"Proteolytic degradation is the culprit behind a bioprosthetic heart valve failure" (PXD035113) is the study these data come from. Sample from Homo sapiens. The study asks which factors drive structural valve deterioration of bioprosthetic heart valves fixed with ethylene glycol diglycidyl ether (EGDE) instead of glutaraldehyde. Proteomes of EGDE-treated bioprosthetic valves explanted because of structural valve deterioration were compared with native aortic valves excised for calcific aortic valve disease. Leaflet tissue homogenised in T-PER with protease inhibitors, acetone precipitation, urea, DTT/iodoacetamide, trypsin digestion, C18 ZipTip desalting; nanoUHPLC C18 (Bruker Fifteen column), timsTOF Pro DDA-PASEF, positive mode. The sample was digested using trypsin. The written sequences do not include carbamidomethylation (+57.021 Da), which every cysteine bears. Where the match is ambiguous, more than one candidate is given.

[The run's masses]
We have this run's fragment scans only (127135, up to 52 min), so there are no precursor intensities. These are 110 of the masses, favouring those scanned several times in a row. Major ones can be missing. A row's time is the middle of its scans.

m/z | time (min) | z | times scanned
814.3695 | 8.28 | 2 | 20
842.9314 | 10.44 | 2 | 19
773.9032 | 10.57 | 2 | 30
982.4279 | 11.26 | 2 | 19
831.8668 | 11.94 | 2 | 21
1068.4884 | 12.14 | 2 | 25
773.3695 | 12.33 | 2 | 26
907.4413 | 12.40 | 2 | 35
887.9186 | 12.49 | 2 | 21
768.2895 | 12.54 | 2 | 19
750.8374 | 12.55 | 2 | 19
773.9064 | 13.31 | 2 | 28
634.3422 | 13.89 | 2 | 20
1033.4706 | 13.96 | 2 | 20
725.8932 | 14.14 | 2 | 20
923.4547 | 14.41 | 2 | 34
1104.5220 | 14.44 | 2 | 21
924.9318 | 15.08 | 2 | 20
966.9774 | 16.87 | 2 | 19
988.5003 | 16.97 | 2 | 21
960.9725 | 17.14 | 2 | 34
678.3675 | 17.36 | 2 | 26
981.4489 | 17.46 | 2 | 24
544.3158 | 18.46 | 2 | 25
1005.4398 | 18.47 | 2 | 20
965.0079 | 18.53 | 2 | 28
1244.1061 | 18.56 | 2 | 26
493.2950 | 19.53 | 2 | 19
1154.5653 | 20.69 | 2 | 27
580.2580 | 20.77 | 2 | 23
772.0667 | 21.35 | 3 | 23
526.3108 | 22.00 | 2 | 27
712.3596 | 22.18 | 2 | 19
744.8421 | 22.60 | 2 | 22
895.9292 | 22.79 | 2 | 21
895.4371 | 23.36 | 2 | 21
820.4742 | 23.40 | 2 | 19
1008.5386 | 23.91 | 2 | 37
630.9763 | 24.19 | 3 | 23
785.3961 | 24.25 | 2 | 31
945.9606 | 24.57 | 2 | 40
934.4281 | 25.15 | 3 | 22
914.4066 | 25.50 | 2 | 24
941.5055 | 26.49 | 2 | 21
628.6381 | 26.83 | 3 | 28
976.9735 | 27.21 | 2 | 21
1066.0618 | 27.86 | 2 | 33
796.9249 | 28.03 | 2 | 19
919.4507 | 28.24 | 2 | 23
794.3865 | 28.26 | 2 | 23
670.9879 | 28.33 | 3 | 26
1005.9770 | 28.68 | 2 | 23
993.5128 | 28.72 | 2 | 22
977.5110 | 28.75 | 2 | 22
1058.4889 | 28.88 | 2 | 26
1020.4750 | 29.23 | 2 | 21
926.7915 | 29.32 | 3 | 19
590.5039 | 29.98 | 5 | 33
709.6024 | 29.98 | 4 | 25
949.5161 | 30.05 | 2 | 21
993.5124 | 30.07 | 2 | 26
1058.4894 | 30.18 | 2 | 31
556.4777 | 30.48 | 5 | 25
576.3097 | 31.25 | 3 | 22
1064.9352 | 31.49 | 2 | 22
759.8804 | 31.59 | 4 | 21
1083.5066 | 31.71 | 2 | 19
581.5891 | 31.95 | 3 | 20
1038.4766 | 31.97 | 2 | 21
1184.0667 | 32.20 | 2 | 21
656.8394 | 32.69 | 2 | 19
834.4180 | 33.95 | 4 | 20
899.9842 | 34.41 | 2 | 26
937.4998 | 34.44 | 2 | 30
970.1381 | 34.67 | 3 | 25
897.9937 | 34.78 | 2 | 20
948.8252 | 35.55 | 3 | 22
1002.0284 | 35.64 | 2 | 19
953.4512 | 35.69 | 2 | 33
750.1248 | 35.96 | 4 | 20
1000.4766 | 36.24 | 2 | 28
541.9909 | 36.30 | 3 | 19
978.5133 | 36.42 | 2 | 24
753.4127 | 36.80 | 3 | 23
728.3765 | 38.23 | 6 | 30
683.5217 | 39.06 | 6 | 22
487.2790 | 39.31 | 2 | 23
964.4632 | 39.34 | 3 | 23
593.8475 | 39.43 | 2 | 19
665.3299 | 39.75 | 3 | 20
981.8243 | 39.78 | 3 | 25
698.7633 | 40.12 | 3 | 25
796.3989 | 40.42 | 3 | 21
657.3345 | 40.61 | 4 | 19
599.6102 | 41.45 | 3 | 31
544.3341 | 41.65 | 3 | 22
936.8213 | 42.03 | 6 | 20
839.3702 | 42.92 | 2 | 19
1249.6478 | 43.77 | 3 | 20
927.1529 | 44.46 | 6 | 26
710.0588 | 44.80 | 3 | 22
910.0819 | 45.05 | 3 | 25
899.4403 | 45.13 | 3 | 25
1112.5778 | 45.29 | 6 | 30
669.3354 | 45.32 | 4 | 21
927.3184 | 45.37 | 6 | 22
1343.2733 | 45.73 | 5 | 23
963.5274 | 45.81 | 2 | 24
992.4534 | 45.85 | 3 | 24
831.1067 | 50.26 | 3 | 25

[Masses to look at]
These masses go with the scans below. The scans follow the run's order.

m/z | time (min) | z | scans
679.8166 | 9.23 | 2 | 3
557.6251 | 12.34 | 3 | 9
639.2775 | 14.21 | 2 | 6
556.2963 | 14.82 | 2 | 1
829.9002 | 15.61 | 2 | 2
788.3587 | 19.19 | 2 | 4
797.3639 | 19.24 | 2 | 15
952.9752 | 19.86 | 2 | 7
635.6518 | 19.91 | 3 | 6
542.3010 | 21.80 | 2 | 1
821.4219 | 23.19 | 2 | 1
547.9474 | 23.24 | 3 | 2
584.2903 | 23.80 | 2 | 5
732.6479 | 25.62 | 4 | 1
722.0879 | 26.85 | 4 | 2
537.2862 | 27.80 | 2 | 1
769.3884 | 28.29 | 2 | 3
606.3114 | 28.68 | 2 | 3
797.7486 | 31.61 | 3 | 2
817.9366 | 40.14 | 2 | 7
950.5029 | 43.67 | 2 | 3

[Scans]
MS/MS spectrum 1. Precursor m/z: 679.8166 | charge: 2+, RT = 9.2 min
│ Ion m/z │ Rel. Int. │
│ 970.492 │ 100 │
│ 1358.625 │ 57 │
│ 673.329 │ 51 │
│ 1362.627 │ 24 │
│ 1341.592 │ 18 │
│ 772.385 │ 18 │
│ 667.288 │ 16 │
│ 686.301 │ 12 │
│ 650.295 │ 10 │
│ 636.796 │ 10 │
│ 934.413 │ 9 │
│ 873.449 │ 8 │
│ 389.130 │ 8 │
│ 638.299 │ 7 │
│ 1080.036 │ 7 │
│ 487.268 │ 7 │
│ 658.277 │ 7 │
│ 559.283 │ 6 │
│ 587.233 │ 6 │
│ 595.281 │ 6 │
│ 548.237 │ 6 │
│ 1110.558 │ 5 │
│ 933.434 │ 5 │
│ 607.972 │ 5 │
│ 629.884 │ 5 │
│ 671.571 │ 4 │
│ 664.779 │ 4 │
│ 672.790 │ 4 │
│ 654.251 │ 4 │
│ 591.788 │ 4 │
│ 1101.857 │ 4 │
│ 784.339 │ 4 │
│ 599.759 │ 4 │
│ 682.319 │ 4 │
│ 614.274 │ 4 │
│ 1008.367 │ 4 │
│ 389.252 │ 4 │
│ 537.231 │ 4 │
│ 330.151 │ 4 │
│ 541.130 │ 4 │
Explained peaks:
389.130: b4
487.268: y4
587.233: b6
673.329: y6
686.301: b7
772.385: y7
873.449: y8
970.492: y9
1358.625: p
First choice: TDGDPTVGETNPR (0.85); or something else (0.15)

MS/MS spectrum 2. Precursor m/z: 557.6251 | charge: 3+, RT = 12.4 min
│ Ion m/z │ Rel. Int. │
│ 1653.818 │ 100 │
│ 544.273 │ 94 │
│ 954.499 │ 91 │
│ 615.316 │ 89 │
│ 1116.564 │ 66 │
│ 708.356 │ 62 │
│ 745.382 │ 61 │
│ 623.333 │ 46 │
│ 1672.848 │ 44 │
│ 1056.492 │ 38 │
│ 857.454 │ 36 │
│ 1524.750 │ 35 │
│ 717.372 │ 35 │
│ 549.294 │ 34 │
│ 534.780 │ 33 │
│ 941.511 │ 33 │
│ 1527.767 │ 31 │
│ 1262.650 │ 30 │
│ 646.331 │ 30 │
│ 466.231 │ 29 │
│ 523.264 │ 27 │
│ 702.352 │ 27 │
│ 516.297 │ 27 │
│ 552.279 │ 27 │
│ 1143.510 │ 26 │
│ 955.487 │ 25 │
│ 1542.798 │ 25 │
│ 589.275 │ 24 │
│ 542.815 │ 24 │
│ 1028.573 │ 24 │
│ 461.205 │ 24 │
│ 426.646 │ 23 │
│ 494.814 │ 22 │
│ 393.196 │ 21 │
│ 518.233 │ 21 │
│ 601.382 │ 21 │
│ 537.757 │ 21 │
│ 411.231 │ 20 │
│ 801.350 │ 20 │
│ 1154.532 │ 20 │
Explained peaks:
411.231: b4-H2O
544.273: y4
589.275: b5
615.316: y5
717.372: b6
857.454: y7
954.499: y8
1524.750: b13
First choice: KQTACKPEIAYAYK (0.90)

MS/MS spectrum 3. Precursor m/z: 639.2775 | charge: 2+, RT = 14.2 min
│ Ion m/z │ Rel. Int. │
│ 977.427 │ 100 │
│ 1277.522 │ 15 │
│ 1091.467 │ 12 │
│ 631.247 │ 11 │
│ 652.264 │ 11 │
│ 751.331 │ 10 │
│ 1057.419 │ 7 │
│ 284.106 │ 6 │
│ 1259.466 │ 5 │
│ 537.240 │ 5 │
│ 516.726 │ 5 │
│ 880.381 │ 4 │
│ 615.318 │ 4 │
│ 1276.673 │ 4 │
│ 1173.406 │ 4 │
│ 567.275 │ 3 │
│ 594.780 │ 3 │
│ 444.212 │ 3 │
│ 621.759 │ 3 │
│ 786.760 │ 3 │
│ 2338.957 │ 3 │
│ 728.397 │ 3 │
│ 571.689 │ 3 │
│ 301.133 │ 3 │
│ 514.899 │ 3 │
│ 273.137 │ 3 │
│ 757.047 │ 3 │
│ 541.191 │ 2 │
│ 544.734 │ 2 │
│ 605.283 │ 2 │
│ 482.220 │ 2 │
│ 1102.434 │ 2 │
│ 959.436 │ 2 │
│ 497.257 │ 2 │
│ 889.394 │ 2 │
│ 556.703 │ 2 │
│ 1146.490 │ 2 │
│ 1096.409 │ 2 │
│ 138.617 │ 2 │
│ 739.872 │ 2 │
Explained peaks:
273.137: a2
284.106: b2-NH3
301.133: b2
537.240: y4
652.264: y5
751.331: y6
880.381: y7
959.436: y8-H2O
977.427: y8
1091.467: y9
First choice: WNPEVDCTEK (0.99)

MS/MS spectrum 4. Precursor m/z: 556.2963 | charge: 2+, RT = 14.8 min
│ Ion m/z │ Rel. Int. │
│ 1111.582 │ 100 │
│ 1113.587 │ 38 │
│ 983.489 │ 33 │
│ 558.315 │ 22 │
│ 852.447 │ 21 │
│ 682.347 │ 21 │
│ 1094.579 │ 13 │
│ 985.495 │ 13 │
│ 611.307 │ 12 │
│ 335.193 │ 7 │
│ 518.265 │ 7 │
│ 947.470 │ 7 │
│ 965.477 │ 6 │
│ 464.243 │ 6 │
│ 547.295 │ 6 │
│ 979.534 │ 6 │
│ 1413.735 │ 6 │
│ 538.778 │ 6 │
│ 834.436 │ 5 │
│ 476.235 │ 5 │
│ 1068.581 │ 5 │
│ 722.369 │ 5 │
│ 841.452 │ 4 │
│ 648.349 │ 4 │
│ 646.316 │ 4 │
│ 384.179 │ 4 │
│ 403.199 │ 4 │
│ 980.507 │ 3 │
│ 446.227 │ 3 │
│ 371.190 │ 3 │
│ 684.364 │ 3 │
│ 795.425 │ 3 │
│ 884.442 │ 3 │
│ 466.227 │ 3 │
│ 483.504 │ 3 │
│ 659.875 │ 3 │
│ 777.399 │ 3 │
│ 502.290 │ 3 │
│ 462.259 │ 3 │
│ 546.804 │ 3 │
Explained peaks:
335.193: y3
446.227: y4-H2O
547.295: p-H2O^2
611.307: y5
648.349: b6
682.347: y6
777.399: b7
795.425: y7
834.436: y8-H2O
852.447: y8
947.470: b9-H2O
965.477: b9
983.489: y9
1111.582: p
First choice: KMGLAFESTK (0.99)

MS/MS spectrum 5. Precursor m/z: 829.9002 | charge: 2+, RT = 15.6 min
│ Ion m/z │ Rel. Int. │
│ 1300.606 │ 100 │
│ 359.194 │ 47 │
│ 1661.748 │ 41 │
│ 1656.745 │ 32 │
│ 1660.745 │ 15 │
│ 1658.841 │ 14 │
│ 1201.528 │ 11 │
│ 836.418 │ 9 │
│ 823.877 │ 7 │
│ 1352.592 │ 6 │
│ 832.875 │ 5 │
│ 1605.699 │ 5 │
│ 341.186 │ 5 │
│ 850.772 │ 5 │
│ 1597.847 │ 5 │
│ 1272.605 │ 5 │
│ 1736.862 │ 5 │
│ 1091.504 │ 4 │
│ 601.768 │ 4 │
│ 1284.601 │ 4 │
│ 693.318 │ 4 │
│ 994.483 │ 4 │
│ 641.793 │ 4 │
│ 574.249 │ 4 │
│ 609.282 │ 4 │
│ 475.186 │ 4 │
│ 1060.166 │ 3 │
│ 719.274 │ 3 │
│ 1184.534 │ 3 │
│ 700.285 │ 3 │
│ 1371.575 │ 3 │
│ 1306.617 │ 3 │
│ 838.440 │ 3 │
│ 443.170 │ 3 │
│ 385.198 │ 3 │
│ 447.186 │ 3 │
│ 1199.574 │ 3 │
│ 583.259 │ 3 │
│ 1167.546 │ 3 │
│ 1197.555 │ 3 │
Explained peaks:
341.186: y4-H2O
359.194: y4
641.793: b13-H2O^2
1201.528: b12
1272.605: a13
1300.606: b13
First choice: VTTVASHTSDSDVPSGV (0.35); or something else (0.65)

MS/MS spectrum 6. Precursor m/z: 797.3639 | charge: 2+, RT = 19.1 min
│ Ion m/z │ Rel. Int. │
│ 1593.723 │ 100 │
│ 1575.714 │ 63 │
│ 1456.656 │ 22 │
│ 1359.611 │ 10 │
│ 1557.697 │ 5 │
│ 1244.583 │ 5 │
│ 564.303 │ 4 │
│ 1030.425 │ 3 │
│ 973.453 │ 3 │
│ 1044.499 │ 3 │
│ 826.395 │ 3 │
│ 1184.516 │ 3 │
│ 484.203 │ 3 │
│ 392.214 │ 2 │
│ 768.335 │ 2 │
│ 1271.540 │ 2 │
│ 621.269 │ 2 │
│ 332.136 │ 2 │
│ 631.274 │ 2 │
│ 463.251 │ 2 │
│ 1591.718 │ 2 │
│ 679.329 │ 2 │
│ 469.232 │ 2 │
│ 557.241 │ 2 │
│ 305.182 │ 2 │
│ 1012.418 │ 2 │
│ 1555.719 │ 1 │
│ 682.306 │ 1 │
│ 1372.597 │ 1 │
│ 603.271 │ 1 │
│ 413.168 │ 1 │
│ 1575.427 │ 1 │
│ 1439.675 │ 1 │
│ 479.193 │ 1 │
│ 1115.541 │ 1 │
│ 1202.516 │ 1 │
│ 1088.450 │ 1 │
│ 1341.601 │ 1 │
Explained peaks:
305.182: y3
332.136: b3-H2O
392.214: y4
413.168: int(PDEA)
463.251: y5
479.193: b4
484.203: int(PDEAA)
557.241: b10-H2O^2
564.303: y6
621.269: b6
631.274: int(PDEAAF)
679.329: y7
768.335: b7
826.395: y8
973.453: y9
1012.418: b9-H2O
1030.425: b9
1044.499: y10
1115.541: y11
1184.516: b11-H2O
1202.516: b11
1244.583: y12
1271.540: b12-H2O
1341.601: y13-H2O
1359.611: y13
1372.597: b13-H2O
1456.656: y14
1593.723: p
First choice: HPDEAAFFDTASTGK (0.99)

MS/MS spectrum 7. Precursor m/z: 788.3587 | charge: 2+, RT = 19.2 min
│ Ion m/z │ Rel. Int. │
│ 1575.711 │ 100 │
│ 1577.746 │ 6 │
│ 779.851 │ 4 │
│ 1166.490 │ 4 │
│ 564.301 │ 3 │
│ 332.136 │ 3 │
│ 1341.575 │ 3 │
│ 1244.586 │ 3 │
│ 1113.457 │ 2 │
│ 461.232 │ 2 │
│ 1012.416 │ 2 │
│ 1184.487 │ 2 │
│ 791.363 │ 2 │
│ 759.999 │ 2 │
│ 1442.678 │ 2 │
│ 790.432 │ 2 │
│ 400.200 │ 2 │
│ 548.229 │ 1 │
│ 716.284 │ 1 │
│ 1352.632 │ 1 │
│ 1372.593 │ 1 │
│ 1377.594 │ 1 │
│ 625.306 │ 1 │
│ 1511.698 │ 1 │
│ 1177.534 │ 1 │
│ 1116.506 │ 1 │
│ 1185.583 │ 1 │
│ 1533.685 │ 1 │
Explained peaks:
332.136: b3
548.229: b10-H2O^2
564.301: y6
779.851: p-NH3^2
1012.416: b9
1113.457: b10
1166.490: b11-H2O
1184.487: b11
1244.586: y12
1341.575: y13
1372.593: b13
1575.711: p
First choice: HPD[-18.0106]EAAFFDTASTGK (0.35); or something else (0.65)

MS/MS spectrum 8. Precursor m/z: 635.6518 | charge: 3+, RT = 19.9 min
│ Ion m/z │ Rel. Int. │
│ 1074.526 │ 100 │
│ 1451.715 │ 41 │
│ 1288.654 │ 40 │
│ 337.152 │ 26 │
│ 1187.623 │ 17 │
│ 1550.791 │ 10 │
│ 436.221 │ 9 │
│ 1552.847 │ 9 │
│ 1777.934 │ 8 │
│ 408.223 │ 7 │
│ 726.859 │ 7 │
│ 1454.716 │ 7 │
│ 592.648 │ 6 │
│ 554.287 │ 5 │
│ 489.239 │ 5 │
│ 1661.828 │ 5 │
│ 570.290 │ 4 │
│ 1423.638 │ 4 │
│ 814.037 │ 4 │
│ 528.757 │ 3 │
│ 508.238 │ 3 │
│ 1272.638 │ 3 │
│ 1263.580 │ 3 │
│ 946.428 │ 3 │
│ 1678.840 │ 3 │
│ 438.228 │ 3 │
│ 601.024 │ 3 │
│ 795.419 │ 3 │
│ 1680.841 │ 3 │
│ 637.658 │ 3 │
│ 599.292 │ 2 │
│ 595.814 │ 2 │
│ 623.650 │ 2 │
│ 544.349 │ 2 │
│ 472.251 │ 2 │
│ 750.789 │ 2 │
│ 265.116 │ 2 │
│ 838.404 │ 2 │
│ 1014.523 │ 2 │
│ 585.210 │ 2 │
Explained peaks:
265.116: int(YT)
337.152: b3-H2O
436.221: b4-H2O
489.239: y8^2
508.238: y4
528.757: y9-H2O^2
599.292: b5-H2O
1074.526: y9
1187.623: y10
1288.654: y11
1451.715: y12
1550.791: y13
1661.828: y14-NH3
1678.840: y14
First choice: EPQVYTLPPSREEMTK (0.99)

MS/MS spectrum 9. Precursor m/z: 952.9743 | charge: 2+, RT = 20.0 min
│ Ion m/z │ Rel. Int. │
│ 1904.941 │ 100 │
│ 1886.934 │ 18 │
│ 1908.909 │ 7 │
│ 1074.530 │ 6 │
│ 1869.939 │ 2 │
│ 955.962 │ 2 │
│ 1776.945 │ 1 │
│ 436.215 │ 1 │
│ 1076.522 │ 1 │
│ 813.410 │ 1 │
Explained peaks:
436.215: b4-H2O
813.410: b7-H2O
1074.530: y9
1904.941: p
First choice: EPQVYTLPPSREEMTK (0.60); or something else (0.40)

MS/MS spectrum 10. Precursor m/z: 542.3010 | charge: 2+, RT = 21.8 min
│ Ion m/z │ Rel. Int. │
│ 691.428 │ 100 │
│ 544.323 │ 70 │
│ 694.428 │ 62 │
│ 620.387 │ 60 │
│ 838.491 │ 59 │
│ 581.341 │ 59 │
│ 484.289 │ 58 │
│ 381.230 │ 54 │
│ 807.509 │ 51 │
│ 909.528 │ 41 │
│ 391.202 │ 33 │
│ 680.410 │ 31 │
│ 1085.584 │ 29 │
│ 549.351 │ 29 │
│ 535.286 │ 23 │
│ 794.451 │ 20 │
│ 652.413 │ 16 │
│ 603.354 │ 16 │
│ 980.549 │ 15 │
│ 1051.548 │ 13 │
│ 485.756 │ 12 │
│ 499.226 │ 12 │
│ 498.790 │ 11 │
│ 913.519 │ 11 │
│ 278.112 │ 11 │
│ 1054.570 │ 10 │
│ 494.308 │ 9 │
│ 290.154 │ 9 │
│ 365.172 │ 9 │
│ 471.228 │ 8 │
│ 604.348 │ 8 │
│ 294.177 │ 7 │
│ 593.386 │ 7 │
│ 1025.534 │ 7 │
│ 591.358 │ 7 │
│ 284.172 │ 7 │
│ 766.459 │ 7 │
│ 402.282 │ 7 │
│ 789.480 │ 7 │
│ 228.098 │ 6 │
Explained peaks:
228.098: b3-H2O
402.282: y3
498.790: y9^2
549.351: y4
603.354: y5-NH3
620.387: y5
691.428: y6
838.491: y7
909.528: y8
First choice: SSAFAAFVKR (0.99)

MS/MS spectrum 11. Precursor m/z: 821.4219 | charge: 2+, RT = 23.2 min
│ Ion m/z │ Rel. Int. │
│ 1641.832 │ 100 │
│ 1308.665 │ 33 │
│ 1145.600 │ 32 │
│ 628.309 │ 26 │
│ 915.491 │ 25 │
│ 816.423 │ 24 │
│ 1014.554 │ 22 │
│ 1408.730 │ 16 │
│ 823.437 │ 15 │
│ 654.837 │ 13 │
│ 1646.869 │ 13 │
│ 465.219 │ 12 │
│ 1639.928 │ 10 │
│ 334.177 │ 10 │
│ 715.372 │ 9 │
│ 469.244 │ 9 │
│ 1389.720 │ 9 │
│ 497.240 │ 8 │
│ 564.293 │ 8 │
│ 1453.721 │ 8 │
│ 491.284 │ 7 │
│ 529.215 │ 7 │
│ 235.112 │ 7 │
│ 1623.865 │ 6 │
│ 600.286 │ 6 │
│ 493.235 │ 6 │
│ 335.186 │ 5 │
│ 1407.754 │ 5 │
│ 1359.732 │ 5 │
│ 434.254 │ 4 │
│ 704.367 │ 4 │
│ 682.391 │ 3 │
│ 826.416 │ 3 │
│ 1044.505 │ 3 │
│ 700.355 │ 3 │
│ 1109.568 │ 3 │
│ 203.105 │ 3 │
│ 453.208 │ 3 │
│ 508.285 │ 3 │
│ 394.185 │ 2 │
Explained peaks:
235.112: b2
334.177: b3
434.254: y4
465.219: int(AVYM)
469.244: a4
491.284: y5
497.240: b4
564.293: y11-H2O^2
654.837: y12^2
704.367: y13^2
715.372: y7
816.423: y8
826.416: b7
915.491: y9
1014.554: y10
1145.600: y11
1308.665: y12
1389.720: y13-H2O
1641.832: p
First choice: YAVYMVVTSHGVSTK (0.99)

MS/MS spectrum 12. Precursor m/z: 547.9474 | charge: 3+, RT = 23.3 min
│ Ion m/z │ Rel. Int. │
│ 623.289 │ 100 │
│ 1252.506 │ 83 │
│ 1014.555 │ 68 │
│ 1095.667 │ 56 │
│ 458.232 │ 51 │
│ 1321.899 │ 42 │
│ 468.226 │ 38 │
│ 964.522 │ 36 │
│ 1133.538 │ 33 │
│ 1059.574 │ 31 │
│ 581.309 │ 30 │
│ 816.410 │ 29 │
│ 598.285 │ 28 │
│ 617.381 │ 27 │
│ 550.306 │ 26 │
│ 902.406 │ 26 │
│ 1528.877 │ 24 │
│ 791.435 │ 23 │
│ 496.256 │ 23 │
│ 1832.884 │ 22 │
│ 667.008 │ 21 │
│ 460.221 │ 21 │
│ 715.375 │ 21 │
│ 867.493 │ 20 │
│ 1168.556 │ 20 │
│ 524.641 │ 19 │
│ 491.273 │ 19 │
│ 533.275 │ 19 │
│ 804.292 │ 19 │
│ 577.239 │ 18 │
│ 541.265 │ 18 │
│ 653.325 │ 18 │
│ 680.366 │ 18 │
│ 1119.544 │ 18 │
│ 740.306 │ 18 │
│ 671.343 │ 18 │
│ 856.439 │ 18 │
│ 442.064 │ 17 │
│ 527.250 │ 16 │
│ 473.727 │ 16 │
Same neutral mass as scan 11, in a different charge state and at about the same time. Recurring here: that scan's y5, y7, y8 and y10.
Explained peaks:
491.273: y5
715.375: y7
816.410: y8
1014.555: y10
1133.538: b10-H2O
First choice: YAVYMVVTSHGVSTK (0.90)

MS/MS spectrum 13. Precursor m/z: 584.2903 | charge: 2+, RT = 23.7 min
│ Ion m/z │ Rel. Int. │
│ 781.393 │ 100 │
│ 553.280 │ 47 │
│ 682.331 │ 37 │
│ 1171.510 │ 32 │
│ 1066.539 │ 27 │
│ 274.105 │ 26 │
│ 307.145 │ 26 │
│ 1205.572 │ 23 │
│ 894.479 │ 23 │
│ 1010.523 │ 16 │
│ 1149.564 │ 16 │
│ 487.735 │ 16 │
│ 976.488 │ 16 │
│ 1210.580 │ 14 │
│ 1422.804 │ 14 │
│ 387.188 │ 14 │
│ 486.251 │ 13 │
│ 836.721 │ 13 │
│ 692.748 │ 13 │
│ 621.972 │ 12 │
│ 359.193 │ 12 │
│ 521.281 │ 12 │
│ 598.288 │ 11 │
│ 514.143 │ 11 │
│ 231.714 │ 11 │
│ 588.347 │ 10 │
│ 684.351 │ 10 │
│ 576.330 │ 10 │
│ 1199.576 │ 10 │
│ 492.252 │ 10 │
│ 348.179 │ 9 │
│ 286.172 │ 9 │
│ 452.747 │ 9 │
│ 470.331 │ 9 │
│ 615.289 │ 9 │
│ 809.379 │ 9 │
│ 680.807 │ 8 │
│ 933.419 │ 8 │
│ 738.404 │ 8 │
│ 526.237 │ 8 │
Explained peaks:
274.105: b3
307.145: y2
359.193: a4
387.188: b4
486.251: b5
553.280: y4
615.289: b6
682.331: y5
781.393: y6
894.479: y7
1066.539: y9
First choice: TGDIVEFVCK (0.99)

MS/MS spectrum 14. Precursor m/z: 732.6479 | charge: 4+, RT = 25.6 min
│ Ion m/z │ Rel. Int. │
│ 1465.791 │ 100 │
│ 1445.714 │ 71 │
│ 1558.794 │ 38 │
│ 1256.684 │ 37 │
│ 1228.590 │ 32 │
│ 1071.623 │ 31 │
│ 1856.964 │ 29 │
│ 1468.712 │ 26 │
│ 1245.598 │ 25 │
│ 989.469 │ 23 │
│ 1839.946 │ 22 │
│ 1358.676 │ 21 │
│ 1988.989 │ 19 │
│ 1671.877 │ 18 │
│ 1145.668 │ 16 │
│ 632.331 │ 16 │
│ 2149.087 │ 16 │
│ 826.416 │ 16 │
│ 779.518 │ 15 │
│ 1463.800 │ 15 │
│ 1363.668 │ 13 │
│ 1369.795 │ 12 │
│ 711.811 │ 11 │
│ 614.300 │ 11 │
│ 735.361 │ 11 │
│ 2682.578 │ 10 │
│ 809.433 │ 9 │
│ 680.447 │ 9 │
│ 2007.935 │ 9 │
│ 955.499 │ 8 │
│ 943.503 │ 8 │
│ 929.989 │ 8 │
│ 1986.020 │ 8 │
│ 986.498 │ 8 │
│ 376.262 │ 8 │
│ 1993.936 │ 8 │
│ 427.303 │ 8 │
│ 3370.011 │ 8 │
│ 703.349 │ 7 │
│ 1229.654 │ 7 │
Explained peaks:
427.303: b4
614.300: y10-H2O^2
632.331: y5
680.447: b7
779.518: b8
826.416: y7
989.469: y8
1071.623: b10
1228.590: y10-NH3
1245.598: y10
1256.684: b12
1358.676: y11
1369.795: b13
1445.714: y12
1558.794: y13
1671.877: y14
1839.946: y16-NH3
1856.964: y16
1986.020: y17
2149.087: y18
First choice: KGLKPGVVYEGQLISIQQYGHQEVTR (0.99)

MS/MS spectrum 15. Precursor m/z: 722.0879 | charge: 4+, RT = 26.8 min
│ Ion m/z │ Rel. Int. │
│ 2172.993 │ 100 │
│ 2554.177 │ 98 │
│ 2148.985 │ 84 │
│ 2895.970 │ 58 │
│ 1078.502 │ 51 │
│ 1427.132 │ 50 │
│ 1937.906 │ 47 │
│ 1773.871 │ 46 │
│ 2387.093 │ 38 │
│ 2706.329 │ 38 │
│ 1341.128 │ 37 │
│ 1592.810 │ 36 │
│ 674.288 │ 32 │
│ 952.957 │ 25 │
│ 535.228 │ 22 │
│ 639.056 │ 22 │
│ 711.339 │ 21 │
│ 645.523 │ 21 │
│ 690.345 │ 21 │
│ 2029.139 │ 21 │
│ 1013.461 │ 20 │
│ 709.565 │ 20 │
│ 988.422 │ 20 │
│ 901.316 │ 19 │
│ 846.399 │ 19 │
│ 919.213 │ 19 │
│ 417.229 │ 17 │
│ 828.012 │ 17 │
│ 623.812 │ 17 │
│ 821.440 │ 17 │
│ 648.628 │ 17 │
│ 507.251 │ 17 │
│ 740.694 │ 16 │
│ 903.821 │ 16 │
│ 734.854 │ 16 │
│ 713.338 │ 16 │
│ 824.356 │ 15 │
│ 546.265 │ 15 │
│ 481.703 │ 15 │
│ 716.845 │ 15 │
Explained peaks:
417.229: y7-NH3^2
713.338: b5
1078.502: y18-NH3^2
2148.985: b17
2172.993: y18
First choice: CYLIYTDETQPEM[+15.9949]DLFLKDYSPK (0.60); or something else (0.40)

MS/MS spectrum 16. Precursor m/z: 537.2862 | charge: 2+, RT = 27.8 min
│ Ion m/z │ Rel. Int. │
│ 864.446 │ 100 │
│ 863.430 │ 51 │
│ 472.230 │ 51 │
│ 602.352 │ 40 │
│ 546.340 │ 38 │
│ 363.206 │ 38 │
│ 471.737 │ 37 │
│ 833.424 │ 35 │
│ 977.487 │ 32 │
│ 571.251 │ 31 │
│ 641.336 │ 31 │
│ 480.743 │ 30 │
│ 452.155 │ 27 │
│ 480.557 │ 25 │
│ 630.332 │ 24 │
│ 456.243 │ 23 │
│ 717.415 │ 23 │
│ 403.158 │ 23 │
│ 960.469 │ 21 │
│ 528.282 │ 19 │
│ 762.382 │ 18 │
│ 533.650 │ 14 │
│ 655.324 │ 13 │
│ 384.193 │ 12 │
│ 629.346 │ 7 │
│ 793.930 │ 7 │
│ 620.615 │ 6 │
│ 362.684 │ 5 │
Explained peaks:
456.243: int(VEQV)
471.737: y8-H2O^2
472.230: b4
480.743: y8^2
528.282: p-H2O^2
602.352: y5
762.382: y6
863.430: y7
960.469: y8
First choice: LPTCVEQVK (0.99)

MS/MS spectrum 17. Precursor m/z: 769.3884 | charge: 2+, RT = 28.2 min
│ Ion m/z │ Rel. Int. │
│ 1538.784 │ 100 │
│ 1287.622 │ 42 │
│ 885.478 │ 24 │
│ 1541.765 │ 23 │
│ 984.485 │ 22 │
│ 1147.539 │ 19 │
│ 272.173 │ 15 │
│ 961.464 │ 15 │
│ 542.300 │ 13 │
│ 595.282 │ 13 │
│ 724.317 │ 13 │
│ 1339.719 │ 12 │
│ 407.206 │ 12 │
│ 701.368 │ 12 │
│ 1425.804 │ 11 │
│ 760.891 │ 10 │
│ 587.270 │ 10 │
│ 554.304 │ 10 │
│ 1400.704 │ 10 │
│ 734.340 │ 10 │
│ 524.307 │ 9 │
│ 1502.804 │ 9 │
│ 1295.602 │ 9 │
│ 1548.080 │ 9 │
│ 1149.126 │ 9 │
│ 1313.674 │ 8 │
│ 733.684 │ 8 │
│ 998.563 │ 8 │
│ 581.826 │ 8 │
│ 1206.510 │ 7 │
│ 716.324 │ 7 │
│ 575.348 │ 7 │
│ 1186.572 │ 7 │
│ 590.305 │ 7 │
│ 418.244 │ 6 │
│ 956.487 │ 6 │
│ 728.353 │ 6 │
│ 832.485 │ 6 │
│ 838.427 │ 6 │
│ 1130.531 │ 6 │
Explained peaks:
554.304: y4
701.368: y5
724.317: b6
956.487: a8
984.485: b8
1130.531: b9-NH3
1147.539: b9
1186.572: y9
1287.622: y10
1400.704: y11
First choice: HLTEDQIFYFPK (0.99)

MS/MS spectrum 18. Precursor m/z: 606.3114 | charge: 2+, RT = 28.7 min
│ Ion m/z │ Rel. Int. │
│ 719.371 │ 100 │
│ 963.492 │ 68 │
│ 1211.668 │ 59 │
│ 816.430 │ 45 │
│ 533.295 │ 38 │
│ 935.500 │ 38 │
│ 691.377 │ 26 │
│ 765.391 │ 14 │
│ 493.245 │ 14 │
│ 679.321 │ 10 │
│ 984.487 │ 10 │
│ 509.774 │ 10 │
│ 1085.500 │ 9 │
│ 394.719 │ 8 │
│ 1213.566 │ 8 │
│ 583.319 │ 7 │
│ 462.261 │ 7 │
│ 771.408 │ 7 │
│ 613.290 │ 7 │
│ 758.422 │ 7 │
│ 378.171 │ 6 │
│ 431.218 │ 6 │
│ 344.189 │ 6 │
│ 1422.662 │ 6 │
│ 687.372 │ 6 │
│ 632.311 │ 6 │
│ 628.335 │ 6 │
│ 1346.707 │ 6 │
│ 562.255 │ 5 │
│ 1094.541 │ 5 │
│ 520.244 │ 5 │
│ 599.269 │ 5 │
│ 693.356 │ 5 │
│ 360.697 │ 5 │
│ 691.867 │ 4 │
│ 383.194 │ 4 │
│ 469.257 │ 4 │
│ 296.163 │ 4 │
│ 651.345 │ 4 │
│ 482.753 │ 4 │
Explained peaks:
462.261: b4
493.245: y4
533.295: b5
679.321: y5
691.377: a6
719.371: b6
816.430: b7
935.500: a8
963.492: b8
984.487: y8
1094.541: b9
First choice: ARPHAWPFMV (0.99)

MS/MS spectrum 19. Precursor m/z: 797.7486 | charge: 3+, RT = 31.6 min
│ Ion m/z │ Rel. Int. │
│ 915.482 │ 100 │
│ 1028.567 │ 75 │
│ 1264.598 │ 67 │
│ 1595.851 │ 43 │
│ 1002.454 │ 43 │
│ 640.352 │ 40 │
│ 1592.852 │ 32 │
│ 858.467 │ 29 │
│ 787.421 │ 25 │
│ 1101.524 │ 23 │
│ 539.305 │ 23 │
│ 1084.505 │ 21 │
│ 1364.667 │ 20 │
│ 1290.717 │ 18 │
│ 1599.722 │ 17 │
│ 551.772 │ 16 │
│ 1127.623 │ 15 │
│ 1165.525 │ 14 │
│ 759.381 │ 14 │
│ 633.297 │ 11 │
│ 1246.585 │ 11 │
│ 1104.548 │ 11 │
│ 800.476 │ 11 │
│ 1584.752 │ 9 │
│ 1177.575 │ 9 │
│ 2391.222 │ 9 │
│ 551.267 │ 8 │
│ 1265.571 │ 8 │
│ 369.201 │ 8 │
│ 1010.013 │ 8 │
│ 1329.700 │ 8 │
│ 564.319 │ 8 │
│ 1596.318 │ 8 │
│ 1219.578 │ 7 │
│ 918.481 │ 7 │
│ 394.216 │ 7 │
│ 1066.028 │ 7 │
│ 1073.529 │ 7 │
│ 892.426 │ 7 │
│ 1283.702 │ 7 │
Explained peaks:
369.201: y3
394.216: y7^2
539.305: y5
551.267: b9^2
564.319: y11^2
640.352: y6
759.381: b6
787.421: y7
858.467: y8
915.482: y9
1002.454: b8
1010.013: y18^2
1028.567: y10
1073.529: a9
1084.505: b9-NH3
1101.524: b9
1127.623: y11
1246.585: b10-H2O
1264.598: b10
1290.717: y12
2391.222: p
First choice: MLQKEENEVYVLGAFTGLHGR (0.90)

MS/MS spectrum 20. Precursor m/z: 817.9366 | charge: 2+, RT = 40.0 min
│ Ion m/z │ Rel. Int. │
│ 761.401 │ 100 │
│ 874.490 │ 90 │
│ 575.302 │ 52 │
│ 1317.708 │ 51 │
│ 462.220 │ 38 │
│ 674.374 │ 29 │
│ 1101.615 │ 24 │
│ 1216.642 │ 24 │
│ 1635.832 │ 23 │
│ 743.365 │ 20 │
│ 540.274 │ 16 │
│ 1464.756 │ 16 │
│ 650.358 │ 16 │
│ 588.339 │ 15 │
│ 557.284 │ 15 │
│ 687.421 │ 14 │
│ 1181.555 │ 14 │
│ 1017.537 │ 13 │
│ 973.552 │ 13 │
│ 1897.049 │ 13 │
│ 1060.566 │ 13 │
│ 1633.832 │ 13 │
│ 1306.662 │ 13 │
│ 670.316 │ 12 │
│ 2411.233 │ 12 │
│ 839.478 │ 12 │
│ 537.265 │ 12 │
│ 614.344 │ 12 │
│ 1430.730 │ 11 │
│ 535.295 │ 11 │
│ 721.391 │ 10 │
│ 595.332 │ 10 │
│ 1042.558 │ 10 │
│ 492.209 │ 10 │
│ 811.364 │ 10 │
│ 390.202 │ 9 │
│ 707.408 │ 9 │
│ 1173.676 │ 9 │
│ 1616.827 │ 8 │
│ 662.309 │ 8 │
Explained peaks:
462.220: y4
492.209: int(FTDQ)
557.284: y5-H2O
575.302: y5
662.309: b6
674.374: y6
743.365: b7-H2O
761.401: y7
874.490: y8
973.552: y9
1042.558: b10-H2O
1060.566: b10
1101.615: y10
1216.642: y11
1317.708: y12
1464.756: y13
First choice: GIFTDQVLSVLKGEE (0.99)

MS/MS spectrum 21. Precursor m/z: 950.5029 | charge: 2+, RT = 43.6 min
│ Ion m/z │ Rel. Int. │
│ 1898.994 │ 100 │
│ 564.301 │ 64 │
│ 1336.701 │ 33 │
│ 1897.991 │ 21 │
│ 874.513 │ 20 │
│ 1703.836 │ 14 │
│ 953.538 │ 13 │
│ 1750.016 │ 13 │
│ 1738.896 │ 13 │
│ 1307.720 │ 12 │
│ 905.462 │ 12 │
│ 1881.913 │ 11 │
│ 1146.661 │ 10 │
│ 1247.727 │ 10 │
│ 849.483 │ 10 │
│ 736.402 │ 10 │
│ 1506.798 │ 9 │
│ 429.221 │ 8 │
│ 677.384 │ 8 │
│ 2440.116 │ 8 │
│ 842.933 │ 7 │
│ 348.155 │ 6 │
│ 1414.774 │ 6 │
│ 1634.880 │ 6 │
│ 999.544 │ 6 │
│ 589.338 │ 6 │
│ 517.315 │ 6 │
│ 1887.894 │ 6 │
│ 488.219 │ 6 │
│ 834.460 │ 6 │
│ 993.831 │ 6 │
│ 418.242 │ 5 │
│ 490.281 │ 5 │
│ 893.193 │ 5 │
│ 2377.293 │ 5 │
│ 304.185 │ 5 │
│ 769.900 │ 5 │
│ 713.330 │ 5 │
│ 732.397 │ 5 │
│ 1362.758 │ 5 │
Explained peaks:
304.185: y3
348.155: int(PYS)
488.219: int(LEMN)
564.301: y5
589.338: b5
677.384: y6
736.402: b6
849.483: b7
1336.701: b11
First choice: VFKDVFLEMNIPYSVV (0.90)

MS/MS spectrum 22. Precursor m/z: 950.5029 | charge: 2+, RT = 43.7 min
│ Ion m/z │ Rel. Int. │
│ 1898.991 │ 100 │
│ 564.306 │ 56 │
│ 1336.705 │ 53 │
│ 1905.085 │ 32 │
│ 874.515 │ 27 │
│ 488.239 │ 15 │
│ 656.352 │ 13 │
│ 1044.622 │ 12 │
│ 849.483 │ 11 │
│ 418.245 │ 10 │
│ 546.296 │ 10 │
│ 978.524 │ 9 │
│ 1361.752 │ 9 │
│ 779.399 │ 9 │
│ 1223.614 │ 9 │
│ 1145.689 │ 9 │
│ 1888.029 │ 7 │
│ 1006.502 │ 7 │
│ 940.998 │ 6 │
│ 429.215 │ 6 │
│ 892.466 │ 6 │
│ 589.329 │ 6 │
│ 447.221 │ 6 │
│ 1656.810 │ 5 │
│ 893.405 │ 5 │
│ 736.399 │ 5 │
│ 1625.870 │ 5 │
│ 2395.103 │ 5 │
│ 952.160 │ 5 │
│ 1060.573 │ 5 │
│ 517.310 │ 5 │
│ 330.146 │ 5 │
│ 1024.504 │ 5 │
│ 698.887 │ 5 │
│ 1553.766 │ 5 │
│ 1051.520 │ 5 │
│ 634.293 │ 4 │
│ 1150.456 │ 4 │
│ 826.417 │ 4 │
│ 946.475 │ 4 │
The same precursor as scan 21 and at about the same time. The peaks in common include that scan's b5, b6, b7, b11 and y5.
Explained peaks:
447.221: int(PYSV)
546.296: y5-H2O
564.306: y5
589.329: b5
736.399: b6
849.483: b7
892.466: y15-NH3^2
978.524: b8
1051.520: y9
1223.614: b10
1336.705: b11
First choice: VFKDVFLEMNIPYSVV (0.90)

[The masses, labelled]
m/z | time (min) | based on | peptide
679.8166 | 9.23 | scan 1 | TDGDPTVGETNPR
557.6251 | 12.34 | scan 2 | KQTACKPEIAYAYK
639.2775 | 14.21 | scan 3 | WNPEVDCTEK
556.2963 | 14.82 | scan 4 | KMGLAFESTK
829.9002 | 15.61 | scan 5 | VTTVASHTSDSDVPSGV (only a guess)
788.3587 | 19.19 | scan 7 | HPD[-18.0106]EAAFFDTASTGK (only a guess)
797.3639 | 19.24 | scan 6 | HPDEAAFFDTASTGK
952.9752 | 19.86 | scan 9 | EPQVYTLPPSREEMTK (uncertain)
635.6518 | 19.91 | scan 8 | EPQVYTLPPSREEMTK
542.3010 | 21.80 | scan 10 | SSAFAAFVKR
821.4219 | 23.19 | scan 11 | YAVYMVVTSHGVSTK
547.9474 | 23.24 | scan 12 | YAVYMVVTSHGVSTK
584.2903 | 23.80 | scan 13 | TGDIVEFVCK
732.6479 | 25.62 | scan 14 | KGLKPGVVYEGQLISIQQYGHQEVTR
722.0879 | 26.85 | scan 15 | CYLIYTDETQPEM[+15.9949]DLFLKDYSPK (uncertain)
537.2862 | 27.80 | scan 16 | LPTCVEQVK
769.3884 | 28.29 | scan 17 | HLTEDQIFYFPK
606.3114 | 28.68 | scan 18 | ARPHAWPFMV
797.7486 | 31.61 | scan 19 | MLQKEENEVYVLGAFTGLHGR
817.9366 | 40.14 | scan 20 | GIFTDQVLSVLKGEE
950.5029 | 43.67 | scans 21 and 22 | VFKDVFLEMNIPYSVV